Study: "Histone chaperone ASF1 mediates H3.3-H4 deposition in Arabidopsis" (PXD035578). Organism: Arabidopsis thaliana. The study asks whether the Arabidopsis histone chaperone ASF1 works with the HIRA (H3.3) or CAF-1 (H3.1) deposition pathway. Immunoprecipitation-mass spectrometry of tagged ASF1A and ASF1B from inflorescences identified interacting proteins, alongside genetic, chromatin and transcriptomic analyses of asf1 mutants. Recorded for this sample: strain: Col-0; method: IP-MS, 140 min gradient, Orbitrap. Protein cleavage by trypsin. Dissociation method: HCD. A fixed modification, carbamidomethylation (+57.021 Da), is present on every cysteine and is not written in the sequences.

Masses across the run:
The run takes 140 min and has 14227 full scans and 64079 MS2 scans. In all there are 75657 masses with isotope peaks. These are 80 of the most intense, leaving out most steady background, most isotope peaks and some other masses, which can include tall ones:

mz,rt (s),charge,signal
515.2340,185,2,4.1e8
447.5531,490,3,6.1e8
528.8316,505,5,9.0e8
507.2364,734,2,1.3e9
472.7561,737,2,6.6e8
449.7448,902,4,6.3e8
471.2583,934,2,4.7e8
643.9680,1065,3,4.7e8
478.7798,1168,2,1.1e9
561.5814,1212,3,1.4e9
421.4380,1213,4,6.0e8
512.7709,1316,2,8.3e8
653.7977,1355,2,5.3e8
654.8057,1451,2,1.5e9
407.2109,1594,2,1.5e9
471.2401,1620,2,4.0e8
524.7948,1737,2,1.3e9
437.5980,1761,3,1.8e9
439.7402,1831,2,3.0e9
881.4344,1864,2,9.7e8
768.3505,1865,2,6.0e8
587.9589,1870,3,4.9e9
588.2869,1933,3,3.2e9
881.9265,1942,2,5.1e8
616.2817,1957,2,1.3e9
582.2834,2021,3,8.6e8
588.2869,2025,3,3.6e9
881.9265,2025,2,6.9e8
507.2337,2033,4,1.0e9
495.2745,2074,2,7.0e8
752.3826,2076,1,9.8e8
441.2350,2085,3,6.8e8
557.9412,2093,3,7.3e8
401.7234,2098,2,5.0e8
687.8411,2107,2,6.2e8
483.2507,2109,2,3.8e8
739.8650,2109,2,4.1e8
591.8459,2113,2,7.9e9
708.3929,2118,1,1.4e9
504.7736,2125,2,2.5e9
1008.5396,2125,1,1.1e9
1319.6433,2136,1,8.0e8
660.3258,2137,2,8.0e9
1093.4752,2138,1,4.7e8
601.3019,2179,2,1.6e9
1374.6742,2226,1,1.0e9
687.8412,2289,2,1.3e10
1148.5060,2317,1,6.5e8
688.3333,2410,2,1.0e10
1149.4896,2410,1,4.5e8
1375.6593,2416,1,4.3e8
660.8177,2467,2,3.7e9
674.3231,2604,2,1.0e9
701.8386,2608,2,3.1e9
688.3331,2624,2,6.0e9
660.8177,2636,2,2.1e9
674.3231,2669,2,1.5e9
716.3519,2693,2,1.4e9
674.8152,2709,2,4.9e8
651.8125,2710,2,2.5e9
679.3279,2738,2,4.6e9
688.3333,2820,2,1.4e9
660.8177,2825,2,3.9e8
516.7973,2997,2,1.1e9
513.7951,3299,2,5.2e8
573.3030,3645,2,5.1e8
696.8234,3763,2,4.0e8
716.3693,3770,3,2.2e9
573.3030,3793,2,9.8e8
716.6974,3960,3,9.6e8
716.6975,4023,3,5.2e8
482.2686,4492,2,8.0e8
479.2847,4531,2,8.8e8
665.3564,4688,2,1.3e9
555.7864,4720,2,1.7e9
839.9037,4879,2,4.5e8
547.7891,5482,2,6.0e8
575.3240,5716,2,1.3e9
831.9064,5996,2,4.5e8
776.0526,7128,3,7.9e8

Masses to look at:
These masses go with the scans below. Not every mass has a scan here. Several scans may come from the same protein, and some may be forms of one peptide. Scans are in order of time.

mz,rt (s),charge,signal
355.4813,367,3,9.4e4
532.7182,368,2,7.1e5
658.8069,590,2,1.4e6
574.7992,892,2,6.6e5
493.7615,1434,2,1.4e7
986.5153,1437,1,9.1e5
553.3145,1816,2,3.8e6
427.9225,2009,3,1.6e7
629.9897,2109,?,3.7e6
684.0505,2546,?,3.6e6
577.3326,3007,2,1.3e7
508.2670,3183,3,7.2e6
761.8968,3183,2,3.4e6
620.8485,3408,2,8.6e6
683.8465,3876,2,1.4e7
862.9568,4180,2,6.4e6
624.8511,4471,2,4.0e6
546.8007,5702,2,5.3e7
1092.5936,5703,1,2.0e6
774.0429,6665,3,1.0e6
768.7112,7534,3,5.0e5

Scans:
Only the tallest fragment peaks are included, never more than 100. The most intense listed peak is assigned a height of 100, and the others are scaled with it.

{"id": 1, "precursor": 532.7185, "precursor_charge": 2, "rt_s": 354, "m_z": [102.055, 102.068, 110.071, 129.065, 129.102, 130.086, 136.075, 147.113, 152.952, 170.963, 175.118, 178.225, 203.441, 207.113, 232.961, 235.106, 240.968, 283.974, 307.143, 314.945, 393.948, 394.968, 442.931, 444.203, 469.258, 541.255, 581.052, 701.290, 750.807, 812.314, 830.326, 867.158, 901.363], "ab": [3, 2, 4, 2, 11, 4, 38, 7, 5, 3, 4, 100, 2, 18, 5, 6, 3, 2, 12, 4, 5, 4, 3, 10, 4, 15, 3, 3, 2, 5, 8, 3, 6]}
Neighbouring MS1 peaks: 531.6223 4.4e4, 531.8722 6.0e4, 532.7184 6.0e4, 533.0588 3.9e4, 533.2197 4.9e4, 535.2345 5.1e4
Peptide: YAECPHCK
Assignment confidence: 99%
Source protein: hypothetical protein (AT9943_LOCUS12062, A0A7G2EQI7)
Fragment assignments: y1+ (147.113); y2+ (307.143); y3+ (444.203); y4+ (541.255); y5+ (701.290); y6+ (830.326); y7+ (901.363); b2+ (235.106); y1-H2O+ (129.102); y1-NH3+ (130.086); y6-H2O+ (812.314); a2+ (207.113); imm. E (102.055); imm. H (110.071); imm. Y (136.075)

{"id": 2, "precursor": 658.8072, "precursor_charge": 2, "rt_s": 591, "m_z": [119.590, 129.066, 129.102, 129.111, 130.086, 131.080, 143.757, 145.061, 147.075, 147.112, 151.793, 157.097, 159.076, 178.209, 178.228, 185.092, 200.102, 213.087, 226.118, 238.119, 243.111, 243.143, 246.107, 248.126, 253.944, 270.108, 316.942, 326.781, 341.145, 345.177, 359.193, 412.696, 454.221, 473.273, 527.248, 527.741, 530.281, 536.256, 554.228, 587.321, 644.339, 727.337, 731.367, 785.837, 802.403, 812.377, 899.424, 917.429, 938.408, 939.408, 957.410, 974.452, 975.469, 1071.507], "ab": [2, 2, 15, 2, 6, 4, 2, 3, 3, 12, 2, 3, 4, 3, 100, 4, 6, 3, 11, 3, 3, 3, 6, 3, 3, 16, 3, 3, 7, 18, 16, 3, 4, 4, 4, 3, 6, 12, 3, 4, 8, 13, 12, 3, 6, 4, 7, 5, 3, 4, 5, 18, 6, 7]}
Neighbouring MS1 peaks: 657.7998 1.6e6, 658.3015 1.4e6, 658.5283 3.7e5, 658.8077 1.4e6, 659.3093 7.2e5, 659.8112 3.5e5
Peptide: SGTPGDASGNKPQT
Assignment confidence: 99%
Source protein: Putative DNA-binding protein At1g48610 (At1g48610, Q94AD1)
Fragment assignments: y2+ (248.126); y3+ (345.177); y4+ (473.273); y5+ (587.321); y6+ (644.339); y7+ (731.367); y8+ (802.403); y9+ (917.429); y10+ (974.452); y11+ (1071.507); y11++ (536.256); b2+ (145.061); b3+ (246.107); y9-H2O+ (899.424); y10-NH3+ (957.410); y11-H2O++ (527.248); y11-NH3++ (527.741); internal PGD (270.108); internal PGDA (341.145)

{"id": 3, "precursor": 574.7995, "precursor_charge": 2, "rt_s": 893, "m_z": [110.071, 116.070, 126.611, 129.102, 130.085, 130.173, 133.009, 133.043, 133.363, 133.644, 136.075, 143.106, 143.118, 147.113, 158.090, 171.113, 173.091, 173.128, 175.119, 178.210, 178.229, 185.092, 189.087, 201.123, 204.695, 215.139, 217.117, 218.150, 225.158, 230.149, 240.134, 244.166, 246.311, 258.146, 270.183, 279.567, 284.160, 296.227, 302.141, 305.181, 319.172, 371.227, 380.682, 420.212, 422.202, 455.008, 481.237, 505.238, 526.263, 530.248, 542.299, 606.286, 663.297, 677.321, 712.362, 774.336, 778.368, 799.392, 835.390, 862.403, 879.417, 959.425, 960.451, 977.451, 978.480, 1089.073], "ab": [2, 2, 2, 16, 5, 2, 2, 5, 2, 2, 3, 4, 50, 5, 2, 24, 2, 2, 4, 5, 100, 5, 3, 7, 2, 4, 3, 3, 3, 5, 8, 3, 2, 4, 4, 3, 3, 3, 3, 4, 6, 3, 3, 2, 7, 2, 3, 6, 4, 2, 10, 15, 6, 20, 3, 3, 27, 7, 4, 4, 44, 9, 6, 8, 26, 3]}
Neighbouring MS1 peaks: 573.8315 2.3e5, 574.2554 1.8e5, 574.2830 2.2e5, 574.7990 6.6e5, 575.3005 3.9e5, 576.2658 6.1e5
Peptide: AVVTTATGEGSR
Assignment confidence: 99%
Source protein: Putative DNA-binding protein At1g48610 (At1g48610, Q94AD1)
Fragment assignments: y1+ (175.119); y3+ (319.172); y5+ (505.238); y6+ (606.286); y7+ (677.321); y8+ (778.368); y9+ (879.417); y10+ (978.480); b2+ (171.113); b3+ (270.183); b4+ (371.227); y1-NH3+ (158.090); y3-NH3+ (302.141); y8-H2O++ (380.682); y9-NH3+ (862.403); y10-NH3++ (481.237); a2+ (143.118); internal TA (173.091); internal VT-CO (173.128); internal VT (201.123)

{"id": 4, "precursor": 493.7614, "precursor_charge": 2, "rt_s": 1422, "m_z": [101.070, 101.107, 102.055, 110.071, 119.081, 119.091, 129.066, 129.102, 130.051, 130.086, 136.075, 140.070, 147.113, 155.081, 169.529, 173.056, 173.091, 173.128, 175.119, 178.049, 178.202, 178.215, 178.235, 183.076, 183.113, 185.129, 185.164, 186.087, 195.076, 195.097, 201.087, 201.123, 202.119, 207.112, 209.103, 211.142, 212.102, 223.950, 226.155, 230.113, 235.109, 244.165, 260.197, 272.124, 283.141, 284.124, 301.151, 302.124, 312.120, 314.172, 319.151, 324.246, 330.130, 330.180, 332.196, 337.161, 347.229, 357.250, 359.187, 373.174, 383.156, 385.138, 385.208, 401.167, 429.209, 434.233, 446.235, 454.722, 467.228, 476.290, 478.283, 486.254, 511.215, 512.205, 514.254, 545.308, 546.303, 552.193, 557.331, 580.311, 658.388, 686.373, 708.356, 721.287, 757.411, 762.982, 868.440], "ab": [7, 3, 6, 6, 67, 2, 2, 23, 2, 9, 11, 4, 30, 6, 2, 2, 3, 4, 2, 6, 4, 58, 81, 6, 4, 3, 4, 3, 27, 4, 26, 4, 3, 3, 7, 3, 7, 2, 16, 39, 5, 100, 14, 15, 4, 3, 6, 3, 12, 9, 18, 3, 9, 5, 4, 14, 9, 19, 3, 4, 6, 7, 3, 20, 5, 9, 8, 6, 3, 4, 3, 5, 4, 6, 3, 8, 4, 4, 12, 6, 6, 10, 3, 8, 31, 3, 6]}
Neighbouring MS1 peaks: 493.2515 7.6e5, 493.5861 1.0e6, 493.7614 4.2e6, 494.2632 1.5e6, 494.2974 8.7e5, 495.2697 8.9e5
Peptide: TQAEAELPK
Assignment confidence: 99%
Source protein: hypothetical protein (AT9943_LOCUS12062, A0A7G2EQI7)
Fragment assignments: y1+ (147.113); y2+ (244.165); y3+ (357.250); y5+ (557.331); y6+ (686.373); y7+ (757.411); b2+ (230.113); b3+ (301.151); y1-H2O+ (129.102); y1-NH3+ (130.086); y2-H2O+ (226.155); y8-NH3+ (868.440); y8-H2O++ (434.233); b2-H2O+ (212.102); b3-H2O+ (283.141); b3-NH3+ (284.124); a2+ (202.119); internal AEA (272.124); internal EAE-H2O (312.120); internal AEL (314.172); internal EAE (330.130); internal AEAE (401.167); imm. Q (101.070); imm. K (101.107); imm. E (102.055)

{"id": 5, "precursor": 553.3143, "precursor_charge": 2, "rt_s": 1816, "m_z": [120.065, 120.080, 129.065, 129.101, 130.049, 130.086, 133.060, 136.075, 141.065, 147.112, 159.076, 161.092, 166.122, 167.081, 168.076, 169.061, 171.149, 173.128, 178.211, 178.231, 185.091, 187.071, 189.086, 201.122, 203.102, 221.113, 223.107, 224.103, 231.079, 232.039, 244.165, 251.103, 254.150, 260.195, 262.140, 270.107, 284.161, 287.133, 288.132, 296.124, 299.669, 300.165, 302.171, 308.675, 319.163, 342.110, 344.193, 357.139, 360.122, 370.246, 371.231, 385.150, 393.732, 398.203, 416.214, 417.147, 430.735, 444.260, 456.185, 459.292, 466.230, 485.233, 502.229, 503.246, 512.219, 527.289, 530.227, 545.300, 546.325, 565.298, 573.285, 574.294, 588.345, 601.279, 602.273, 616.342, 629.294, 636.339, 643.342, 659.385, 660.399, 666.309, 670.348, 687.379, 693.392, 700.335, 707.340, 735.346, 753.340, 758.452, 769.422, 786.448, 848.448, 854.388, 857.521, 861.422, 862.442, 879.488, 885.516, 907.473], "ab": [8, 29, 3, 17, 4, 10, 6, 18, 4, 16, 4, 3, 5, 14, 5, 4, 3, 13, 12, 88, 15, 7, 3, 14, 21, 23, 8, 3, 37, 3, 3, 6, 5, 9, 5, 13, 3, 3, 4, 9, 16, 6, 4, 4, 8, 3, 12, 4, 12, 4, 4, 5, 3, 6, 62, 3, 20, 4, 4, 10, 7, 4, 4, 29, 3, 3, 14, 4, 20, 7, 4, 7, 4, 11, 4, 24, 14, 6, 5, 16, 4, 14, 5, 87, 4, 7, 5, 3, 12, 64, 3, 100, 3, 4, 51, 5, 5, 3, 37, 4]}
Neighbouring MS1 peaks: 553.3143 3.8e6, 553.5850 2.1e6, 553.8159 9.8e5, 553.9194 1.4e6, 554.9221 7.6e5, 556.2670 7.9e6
Peptide: RSTVTAAVVTT
Assignment confidence: 99%
Source protein: Putative DNA-binding protein At1g48610 (At1g48610, Q94AD1)
Fragment assignments: y1+ (120.065); y2+ (221.113); b4+ (444.260); b5+ (545.300); b6+ (616.342); b6++ (308.675); b7+ (687.379); b7++ (344.193); b8+ (786.448); b8++ (393.732); b9+ (885.516); y2-H2O+ (203.102); y3-H2O+ (302.171); b5-H2O+ (527.289); b6-H2O++ (299.669); b6-NH3++ (300.165); b7-NH3+ (670.348); b8-NH3+ (769.422); a6+ (588.345); a7+ (659.385); a8+ (758.452); a9+ (857.521); internal AVVT (371.231)

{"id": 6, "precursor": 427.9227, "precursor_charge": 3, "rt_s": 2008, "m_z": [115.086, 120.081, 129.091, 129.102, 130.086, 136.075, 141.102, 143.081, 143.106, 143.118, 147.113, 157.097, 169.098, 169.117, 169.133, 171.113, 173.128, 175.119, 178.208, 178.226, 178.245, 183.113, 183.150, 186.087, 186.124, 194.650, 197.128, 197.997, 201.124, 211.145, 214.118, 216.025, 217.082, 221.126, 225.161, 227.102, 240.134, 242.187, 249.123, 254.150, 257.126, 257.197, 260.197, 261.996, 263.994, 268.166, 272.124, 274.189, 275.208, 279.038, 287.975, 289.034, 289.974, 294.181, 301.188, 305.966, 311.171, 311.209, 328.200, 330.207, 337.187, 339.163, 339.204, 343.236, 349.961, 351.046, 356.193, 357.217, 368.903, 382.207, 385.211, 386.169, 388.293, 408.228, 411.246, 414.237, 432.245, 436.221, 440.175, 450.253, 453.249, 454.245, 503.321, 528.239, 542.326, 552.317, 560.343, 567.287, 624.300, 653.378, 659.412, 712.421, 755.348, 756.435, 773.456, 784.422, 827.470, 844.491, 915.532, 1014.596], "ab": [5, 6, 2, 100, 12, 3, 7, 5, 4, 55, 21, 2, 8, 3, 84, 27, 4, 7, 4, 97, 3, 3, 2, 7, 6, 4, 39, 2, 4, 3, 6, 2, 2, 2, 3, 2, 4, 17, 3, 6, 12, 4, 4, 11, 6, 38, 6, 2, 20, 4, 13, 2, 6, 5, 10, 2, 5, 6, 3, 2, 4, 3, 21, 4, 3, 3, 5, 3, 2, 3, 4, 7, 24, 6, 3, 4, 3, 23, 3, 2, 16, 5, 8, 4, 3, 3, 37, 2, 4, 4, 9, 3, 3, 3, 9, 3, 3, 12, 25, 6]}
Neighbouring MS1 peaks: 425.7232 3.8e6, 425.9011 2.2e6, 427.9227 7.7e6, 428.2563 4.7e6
Peptide: VAPVAANVGDLKK
Assignment confidence: 99%
Source protein: Putative DNA-binding protein At1g48610 (At1g48610, Q94AD1)
Fragment assignments: y1+ (147.113); y2+ (275.208); y3+ (388.293); y3++ (194.650); y4+ (503.321); y5+ (560.343); y6+ (659.412); y6++ (330.207); y7+ (773.456); y8+ (844.491); y9+ (915.532); y10+ (1014.596); b2+ (171.113); b3+ (268.166); y1-H2O+ (129.102); y1-NH3+ (130.086); y2-H2O+ (257.197); y5-H2O+ (542.326); y7-NH3+ (756.435); y8-NH3+ (827.470); y8-NH3++ (414.237); a2+ (143.118); internal AAN (257.126); internal VGD (272.124); internal APVA (339.204); internal VAAN (356.193); internal DLK (357.217); internal VGDL (385.211); internal NVGD (386.169); internal PVAAN (453.249); internal PVAANV (552.317)

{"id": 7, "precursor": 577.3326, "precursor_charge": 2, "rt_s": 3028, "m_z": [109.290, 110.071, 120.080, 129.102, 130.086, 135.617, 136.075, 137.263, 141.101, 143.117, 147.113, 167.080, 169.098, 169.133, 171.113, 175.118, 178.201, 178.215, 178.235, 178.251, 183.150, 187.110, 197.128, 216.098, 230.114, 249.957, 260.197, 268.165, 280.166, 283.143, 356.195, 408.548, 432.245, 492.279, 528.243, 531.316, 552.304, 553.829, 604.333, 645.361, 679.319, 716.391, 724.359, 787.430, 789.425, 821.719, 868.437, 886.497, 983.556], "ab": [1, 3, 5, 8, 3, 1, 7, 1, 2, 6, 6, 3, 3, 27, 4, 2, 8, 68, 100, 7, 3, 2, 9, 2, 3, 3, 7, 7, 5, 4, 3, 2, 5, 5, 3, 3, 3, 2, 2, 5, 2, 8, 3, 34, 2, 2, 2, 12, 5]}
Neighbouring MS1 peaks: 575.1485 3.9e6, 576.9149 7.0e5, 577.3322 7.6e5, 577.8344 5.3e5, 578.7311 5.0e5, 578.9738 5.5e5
Against scan 6, the neutral mass is about 128.10 Da lighter. Recurring here: scan 6's b2+, b3+ and y1+. Shifted by that mass: that scan's y3+ to 260.197 (y2+ here), y5+ to 432.245 (y4+ here), y6+ to 531.316 (y5+ here), y7+ to 645.361 (y6+ here), y8+ to 716.391 (y7+ here).
Peptide: VAPVAANVGDLK
Assignment confidence: 99%
Source protein: Putative DNA-binding protein At1g48610 (At1g48610, Q94AD1)
Fragment assignments: y1+ (147.113); y2+ (260.197); y4+ (432.245); y5+ (531.316); y6+ (645.361); y7+ (716.391); y8+ (787.430); y9+ (886.497); y10+ (983.556); y10++ (492.279); b2+ (171.113); b3+ (268.165); y1-H2O+ (129.102); y1-NH3+ (130.086); a2+ (143.117); internal VAAN (356.195)

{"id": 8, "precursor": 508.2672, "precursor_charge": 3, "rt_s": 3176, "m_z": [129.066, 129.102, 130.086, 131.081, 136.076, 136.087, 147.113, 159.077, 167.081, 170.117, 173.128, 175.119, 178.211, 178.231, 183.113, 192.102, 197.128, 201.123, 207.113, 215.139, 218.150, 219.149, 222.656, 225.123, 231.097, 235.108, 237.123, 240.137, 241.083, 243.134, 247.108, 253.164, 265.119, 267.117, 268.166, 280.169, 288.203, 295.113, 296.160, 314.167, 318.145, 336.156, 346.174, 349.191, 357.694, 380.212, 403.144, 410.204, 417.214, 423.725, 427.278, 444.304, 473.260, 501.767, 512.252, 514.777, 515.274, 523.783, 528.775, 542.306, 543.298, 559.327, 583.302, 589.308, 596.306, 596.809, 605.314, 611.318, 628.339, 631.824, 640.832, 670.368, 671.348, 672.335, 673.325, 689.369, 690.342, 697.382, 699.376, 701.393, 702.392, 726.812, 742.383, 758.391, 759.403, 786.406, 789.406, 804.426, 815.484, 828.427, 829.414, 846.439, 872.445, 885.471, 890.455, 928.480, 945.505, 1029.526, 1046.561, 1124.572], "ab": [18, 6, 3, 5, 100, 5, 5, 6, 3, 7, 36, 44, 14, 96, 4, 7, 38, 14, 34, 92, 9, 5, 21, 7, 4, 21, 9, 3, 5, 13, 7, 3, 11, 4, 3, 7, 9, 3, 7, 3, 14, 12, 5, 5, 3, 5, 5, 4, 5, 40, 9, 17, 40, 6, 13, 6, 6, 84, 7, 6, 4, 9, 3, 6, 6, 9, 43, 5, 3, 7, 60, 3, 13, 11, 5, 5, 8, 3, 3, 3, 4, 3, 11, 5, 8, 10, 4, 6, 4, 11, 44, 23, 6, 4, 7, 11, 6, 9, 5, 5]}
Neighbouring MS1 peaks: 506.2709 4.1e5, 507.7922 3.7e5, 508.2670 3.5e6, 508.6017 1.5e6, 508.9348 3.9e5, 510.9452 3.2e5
Peptide: EIAYTVSAEDIRR
Assignment confidence: 99%
Source protein: hypothetical protein (AT9943_LOCUS12062, A0A7G2EQI7)
Fragment assignments: y1+ (175.119); y3+ (444.304); y3++ (222.656); y4+ (559.327); y4++ (280.169); y6+ (759.403); y6++ (380.212); y7+ (846.439); y7++ (423.725); y8+ (945.505); y8++ (473.260); y9+ (1046.561); y9++ (523.783); y10++ (605.314); y11++ (640.832); y12++ (697.382); b2+ (243.134); b3+ (314.167); y3-NH3+ (427.278); y4-NH3+ (542.306); y5-H2O+ (670.368); y5-NH3+ (671.348); y6-NH3+ (742.383); y7-H2O+ (828.427); y7-NH3+ (829.414); y8-NH3+ (928.480); y9-NH3+ (1029.526); y9-H2O++ (514.777); y9-NH3++ (515.274); y10-H2O++ (596.306); y10-NH3++ (596.809); y11-H2O++ (631.824); b2-H2O+ (225.123); b3-H2O+ (296.160); a2+ (215.139); internal SA-CO (131.081); internal SA (159.077); internal TV-CO (173.128); internal TV-H2O (183.113); internal TV (201.123); internal AY-CO (207.113); internal AY (235.108); internal YT-CO (237.123); internal YT-H2O (247.108); internal YT (265.119); internal AYT-H2O (318.145); internal AYT (336.156); internal SAED (403.144); imm. Y (136.076)

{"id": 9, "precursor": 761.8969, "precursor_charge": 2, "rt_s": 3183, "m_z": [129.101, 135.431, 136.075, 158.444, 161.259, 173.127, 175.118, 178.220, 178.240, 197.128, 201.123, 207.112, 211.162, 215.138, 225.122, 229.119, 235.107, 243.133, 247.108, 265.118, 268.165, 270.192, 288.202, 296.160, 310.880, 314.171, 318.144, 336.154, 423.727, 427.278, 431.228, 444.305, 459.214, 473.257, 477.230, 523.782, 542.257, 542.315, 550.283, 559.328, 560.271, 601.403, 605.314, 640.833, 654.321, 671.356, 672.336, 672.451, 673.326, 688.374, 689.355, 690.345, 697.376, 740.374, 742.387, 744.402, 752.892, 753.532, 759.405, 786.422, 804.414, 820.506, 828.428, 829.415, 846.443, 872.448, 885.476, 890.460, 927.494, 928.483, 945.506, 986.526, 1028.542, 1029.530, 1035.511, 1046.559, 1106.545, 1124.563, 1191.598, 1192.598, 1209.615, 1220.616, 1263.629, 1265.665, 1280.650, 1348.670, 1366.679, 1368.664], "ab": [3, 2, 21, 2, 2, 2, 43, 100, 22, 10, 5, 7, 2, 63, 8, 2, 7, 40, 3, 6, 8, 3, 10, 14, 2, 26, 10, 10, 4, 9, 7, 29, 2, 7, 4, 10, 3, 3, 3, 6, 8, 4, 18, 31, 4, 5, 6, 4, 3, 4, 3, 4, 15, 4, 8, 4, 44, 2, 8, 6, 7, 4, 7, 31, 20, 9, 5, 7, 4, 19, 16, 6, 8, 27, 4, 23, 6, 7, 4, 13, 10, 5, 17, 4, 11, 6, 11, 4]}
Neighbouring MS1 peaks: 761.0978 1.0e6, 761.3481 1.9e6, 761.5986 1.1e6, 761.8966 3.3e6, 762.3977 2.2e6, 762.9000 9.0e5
Same neutral mass as scan 8, in a different charge state and at about the same time. The peaks in common include that scan's y7++, y8+, y8++, y9+, y9++, y10++, y11++ and y12++.
Peptide: EIAYTVSAEDIRR
Assignment confidence: 95%
Source protein: hypothetical protein (AT9943_LOCUS12062, A0A7G2EQI7)
Fragment assignments: y1+ (175.118); y3+ (444.305); y4+ (559.328); y5+ (688.374); y6+ (759.405); y7+ (846.443); y7++ (423.727); y8+ (945.506); y8++ (473.257); y9+ (1046.559); y9++ (523.782); y10+ (1209.615); y10++ (605.314); y11+ (1280.650); y11++ (640.833); y12++ (697.376); b2+ (243.133); b3+ (314.171); b4+ (477.230); b12+ (1348.670); y3-NH3+ (427.278); y5-NH3+ (671.356); y6-NH3+ (742.387); y7-H2O+ (828.428); y7-NH3+ (829.415); y8-H2O+ (927.494); y8-NH3+ (928.483); y9-H2O+ (1028.542); y9-NH3+ (1029.530); y10-H2O+ (1191.598); y10-NH3+ (1192.598); y11-NH3+ (1263.629); b2-H2O+ (225.122); b3-H2O+ (296.160); b5-H2O+ (560.271); a2+ (215.138); precursor-H2O++ (752.892); internal TV-CO (173.127); internal TV (201.123); internal AY-CO (207.112); internal DI (229.119); internal AY (235.107); internal YT-H2O (247.108); internal YT (265.118); internal IR (270.192); internal AYT-H2O (318.144); internal AYT (336.154); imm. Y (136.075)

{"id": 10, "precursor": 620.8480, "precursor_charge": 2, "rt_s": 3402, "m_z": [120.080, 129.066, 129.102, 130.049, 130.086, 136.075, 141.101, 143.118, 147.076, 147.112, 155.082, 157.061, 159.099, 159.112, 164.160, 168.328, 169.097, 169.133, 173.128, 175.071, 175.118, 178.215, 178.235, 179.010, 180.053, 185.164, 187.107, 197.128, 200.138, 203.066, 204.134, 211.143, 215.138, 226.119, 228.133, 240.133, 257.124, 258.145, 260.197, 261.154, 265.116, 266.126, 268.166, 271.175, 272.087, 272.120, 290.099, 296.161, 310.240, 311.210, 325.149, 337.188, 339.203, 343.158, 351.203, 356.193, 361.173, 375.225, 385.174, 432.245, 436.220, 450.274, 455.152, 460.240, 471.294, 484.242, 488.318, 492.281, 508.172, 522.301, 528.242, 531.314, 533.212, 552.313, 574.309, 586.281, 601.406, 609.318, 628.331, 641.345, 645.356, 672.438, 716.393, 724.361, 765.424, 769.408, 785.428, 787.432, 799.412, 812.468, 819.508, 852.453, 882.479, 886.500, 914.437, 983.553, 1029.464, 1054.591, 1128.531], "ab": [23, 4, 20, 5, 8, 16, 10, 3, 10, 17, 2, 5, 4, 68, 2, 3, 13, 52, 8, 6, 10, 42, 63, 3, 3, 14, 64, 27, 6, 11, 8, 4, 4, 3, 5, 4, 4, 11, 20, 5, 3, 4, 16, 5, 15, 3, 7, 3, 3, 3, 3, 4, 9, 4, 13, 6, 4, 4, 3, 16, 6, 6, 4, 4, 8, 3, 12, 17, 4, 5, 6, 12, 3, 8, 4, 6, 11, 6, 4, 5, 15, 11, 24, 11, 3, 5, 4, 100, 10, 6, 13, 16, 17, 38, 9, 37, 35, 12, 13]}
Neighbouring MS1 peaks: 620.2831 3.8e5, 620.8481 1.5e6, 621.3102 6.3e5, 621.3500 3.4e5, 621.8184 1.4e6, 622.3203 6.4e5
Against scan 7, this peptide measures about 87.03 Da heavier. Recurring here: that scan's y4+, y5+, y6+, y7+, y8+, y9+, y10+ and y10++. Moved by the same mass: scan 7's b2+ to 258.145 (b3+ here).
Peptide: SVAPVAANVGDLK
Assignment confidence: 99%
Source protein: Putative DNA-binding protein At1g48610 (At1g48610, Q94AD1)
Fragment assignments: y1+ (147.112); y2+ (260.197); y3+ (375.225); y4+ (432.245); y5+ (531.314); y6+ (645.356); y7+ (716.393); y8+ (787.432); y9+ (886.500); y10+ (983.553); y10++ (492.281); y11+ (1054.591); b2+ (187.107); b3+ (258.145); y1-H2O+ (129.102); y1-NH3+ (130.086); y6-NH3+ (628.331); b2-H2O+ (169.097); b3-H2O+ (240.133); b4-H2O+ (337.188); a2+ (159.112); internal AAN (257.124); internal VAP (268.166); internal APVA (339.203); internal VAAN (356.193); internal PVAANV (552.313)

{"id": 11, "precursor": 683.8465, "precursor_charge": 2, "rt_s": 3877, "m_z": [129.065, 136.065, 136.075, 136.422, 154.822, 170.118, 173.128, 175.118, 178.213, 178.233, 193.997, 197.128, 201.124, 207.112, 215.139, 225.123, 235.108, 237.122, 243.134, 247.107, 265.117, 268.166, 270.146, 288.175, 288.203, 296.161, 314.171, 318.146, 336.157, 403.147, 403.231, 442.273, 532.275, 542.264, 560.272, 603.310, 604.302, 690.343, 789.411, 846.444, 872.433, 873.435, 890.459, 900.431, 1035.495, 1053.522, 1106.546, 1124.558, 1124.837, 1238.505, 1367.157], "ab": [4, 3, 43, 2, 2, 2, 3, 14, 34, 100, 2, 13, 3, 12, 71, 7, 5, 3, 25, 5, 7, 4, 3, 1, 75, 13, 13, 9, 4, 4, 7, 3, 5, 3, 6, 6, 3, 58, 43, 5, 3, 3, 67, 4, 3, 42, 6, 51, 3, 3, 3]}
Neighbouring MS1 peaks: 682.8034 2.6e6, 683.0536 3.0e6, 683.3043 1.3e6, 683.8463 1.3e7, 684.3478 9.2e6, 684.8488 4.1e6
Relative to scan 9, the neutral mass is about 156.10 Da lighter. The peaks in common include scan 9's b2+, b3+ and y1+. Moved by the same mass: that scan's y3+ to 288.203 (y2+ here), y4+ to 403.231 (y3+ here), y5+ to 532.275 (y4+ here), y6+ to 603.310 (y5+ here), y7+ to 690.343 (y6+ here).
Peptide: EIAYTVSAEDIR
Assignment confidence: 99%
Source protein: hypothetical protein (AT9943_LOCUS12062, A0A7G2EQI7)
Fragment assignments: y1+ (175.118); y2+ (288.203); y3+ (403.231); y4+ (532.275); y5+ (603.310); y6+ (690.343); y7+ (789.411); y8+ (890.459); y9+ (1053.522); y10+ (1124.558); b2+ (243.134); b3+ (314.171); y8-NH3+ (873.435); y10-H2O+ (1106.546); b2-H2O+ (225.123); b3-H2O+ (296.161); b5-H2O+ (560.272); a2+ (215.139); internal TV-CO (173.128); internal TV (201.124); internal AY-CO (207.112); internal AY (235.108); internal YT-CO (237.122); internal YT-H2O (247.107); internal YT (265.117); internal AYT-H2O (318.146); internal AYT (336.157); internal SAED (403.147); imm. Y (136.075)

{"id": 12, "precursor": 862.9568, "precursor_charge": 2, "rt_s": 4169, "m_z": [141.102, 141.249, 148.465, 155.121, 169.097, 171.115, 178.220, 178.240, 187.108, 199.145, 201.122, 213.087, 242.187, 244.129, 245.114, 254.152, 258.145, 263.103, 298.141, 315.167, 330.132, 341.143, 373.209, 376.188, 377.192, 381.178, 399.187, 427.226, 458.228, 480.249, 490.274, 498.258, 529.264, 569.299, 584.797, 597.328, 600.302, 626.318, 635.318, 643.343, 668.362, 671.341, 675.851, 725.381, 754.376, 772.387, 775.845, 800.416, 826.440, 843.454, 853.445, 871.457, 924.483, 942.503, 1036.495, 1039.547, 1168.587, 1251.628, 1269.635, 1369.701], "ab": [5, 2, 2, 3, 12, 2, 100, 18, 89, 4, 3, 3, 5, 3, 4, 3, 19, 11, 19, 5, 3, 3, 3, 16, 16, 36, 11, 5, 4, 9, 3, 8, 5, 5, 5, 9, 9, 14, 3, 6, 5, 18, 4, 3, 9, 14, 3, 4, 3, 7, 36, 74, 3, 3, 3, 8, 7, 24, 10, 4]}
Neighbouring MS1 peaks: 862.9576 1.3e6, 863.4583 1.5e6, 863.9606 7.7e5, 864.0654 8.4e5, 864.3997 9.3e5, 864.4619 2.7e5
Peptide: KDDVAAATVPAETVVAPA
Assignment confidence: 99%
Source protein: Putative DNA-binding protein At1g48610 (At1g48610, Q94AD1)
Fragment assignments: y2+ (187.108); y3+ (258.145); b2+ (244.129); b4+ (458.228); b5+ (529.264); b6+ (600.302); b7+ (671.341); b8+ (772.387); b9+ (871.457); b11+ (1039.547); b12+ (1168.587); b12++ (584.797); b13+ (1269.635); b13++ (635.318); y2-H2O+ (169.097); y7-H2O+ (668.362); b3-H2O+ (341.143); b8-H2O+ (754.376); b9-H2O+ (853.445); b9-H2O++ (427.226); b13-H2O+ (1251.628); b13-H2O++ (626.318); b14-H2O++ (675.851); b15-H2O++ (725.381); a7+ (643.343); internal VA (171.115); internal VV (199.145); internal TV (201.122); internal PAE (298.141); internal AAAT (315.167); internal DDV (330.132); internal PAET (399.187); internal PAETV (498.258); internal PAETVV (597.328)

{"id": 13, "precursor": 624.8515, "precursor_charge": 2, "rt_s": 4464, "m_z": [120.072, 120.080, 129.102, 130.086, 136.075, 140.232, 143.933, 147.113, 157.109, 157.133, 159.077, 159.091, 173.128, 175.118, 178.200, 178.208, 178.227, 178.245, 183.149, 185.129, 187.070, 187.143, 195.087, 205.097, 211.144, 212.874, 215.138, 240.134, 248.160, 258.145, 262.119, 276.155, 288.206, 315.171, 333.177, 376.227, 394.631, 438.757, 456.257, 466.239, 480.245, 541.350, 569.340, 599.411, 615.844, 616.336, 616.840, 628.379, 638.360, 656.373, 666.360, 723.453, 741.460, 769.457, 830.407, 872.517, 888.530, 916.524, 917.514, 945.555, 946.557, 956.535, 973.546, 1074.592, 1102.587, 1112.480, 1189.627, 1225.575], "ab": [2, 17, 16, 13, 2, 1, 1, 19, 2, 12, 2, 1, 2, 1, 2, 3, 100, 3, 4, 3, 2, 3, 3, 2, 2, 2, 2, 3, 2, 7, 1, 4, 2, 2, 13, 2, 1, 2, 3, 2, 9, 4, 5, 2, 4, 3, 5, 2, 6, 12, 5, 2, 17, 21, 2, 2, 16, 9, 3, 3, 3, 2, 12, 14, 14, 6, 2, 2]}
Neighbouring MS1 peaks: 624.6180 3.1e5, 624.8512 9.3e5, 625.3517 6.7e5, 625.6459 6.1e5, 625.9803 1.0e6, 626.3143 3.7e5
Peptide: RELGISLFGEK
Assignment confidence: 99%
Source protein: hypothetical protein (AT9943_LOCUS12062, A0A7G2EQI7)
Fragment assignments: y1+ (147.113); y2+ (276.155); y3+ (333.177); y4+ (480.245); b4+ (456.257); b5+ (569.340); b6+ (656.373); b7+ (769.457); b8+ (916.524); b9+ (973.546); b10+ (1102.587); y1-H2O+ (129.102); y1-NH3+ (130.086); y2-H2O+ (258.145); y10-H2O+ (1074.592); b6-H2O+ (638.360); b7-H2O++ (376.227); a6+ (628.379); a7+ (741.460); a8+ (888.530); a9+ (945.555); precursor-H2O++ (615.844); precursor-NH3++ (616.336); internal GE-CO (159.077); internal GE (187.070); internal FG (205.097); imm. F (120.080); a9+ iso1 (946.557)

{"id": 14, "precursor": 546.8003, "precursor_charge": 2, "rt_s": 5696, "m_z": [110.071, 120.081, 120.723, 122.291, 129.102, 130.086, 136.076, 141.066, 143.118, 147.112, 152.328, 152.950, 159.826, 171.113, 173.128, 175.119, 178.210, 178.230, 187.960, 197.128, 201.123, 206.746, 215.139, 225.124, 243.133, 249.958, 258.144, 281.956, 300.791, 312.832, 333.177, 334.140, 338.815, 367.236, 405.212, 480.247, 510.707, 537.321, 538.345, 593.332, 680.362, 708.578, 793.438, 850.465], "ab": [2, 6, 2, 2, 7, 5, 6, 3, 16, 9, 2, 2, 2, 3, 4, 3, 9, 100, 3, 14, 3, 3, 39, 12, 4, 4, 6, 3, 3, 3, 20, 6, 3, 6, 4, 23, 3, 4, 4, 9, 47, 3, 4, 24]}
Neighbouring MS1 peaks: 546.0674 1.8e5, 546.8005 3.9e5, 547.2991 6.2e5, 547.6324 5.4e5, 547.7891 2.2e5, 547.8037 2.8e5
Relative to scan 13, this peptide measures about 156.10 Da lighter. The peaks in common include that scan's y1+, y3+ and y4+.
Peptide: ELGISLFGEK
Assignment confidence: 99%
Source protein: hypothetical protein (AT9943_LOCUS12062, A0A7G2EQI7)
Fragment assignments: y1+ (147.112); y3+ (333.177); y4+ (480.247); y5+ (593.332); y6+ (680.362); y7+ (793.438); y8+ (850.465); b2+ (243.133); y1-H2O+ (129.102); y1-NH3+ (130.086); y2-H2O+ (258.144); b2-H2O+ (225.124); a2+ (215.139); internal LG-CO (143.118); internal LG (171.113); internal IS-CO (173.128); internal IS (201.123); internal FGE (334.140); internal SLFG (405.212); imm. F (120.081)

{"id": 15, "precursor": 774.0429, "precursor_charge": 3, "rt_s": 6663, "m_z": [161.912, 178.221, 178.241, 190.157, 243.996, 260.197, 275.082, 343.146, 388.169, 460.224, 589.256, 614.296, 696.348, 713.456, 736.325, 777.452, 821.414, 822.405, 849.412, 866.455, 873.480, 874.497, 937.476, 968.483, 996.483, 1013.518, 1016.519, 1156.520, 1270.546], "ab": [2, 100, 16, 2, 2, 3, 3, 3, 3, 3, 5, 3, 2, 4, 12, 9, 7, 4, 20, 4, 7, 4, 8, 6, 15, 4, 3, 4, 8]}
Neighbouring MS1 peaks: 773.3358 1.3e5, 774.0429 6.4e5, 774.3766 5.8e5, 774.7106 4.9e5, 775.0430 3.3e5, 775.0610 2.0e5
Peptide: SRESEFLFCNLCGTM(+15.99)LVLK
Assignment confidence: 99%
Source protein: hypothetical protein (AT9943_LOCUS12062, A0A7G2EQI7)
Fragment assignments: y2+ (260.197); y7+ (777.452); y8+ (937.476); b5+ (589.256); b6+ (736.325); b7+ (849.412); b8+ (996.483); b9+ (1156.520); b10+ (1270.546); y7-CH4SO+ (713.456); y8-CH4SO+ (873.480); a7+ (821.414); a8+ (968.483)

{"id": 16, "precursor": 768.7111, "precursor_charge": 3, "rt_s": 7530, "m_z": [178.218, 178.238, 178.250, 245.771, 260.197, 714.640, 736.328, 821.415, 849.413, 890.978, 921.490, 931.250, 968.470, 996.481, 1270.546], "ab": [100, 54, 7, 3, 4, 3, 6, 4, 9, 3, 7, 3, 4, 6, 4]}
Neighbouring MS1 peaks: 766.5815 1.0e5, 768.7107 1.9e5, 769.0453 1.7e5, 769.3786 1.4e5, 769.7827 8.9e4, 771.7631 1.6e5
Against scan 15, the neutral mass is about 16.00 Da lighter. Shared peaks include that scan's b6+, b7+, b8+, b10+ and y2+. Moved by the same mass: scan 15's y8+ to 921.490.
Peptide: SRESEFLFCNLCGTMLVLK
Assignment confidence: 90%
Source protein: hypothetical protein (AT9943_LOCUS12062, A0A7G2EQI7)
Fragment assignments: y2+ (260.197); y8+ (921.490); b6+ (736.328); b7+ (849.413); b8+ (996.481); b10+ (1270.546); a7+ (821.415)

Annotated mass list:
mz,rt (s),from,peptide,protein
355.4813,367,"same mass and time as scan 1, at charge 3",YAECPHCK,hypothetical protein (A0A7G2EQI7)
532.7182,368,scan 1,YAECPHCK,hypothetical protein (A0A7G2EQI7)
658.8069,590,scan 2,SGTPGDASGNKPQT,At1g48610
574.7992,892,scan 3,AVVTTATGEGSR,At1g48610
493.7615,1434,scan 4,TQAEAELPK,hypothetical protein (A0A7G2EQI7)
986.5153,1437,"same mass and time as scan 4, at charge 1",TQAEAELPK,hypothetical protein (A0A7G2EQI7)
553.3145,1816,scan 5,RSTVTAAVVTT,At1g48610
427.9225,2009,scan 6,VAPVAANVGDLKK,At1g48610
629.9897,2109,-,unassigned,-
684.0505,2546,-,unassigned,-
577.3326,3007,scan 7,VAPVAANVGDLK,At1g48610
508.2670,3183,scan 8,EIAYTVSAEDIRR,hypothetical protein (A0A7G2EQI7)
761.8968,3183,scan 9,EIAYTVSAEDIRR,hypothetical protein (A0A7G2EQI7)
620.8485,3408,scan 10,SVAPVAANVGDLK,At1g48610
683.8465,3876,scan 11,EIAYTVSAEDIR,hypothetical protein (A0A7G2EQI7)
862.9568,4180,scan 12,KDDVAAATVPAETVVAPA,At1g48610
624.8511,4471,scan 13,RELGISLFGEK,hypothetical protein (A0A7G2EQI7)
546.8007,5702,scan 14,ELGISLFGEK,hypothetical protein (A0A7G2EQI7)
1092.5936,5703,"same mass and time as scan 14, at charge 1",ELGISLFGEK,hypothetical protein (A0A7G2EQI7)
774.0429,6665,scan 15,SRESEFLFCNLCGTM(+15.99)LVLK,hypothetical protein (A0A7G2EQI7)
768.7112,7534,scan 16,SRESEFLFCNLCGTMLVLK,hypothetical protein (A0A7G2EQI7)

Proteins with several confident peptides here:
- Scans 1, 4, 8, 9, 11, 13, 14, 15 and 16: 7 peptides of hypothetical protein (AT9943_LOCUS12062, A0A7G2EQI7). These scans cover residues 4-22, 26-33 and 45-76 of its 326 residues.
- Scans 2, 3, 5, 6, 7, 10 and 12: 7 peptides of Putative DNA-binding protein At1g48610 (At1g48610, Q94AD1). These scans cover residues 18-31, 101-118, 125-142 and 166-179 of its 212 residues.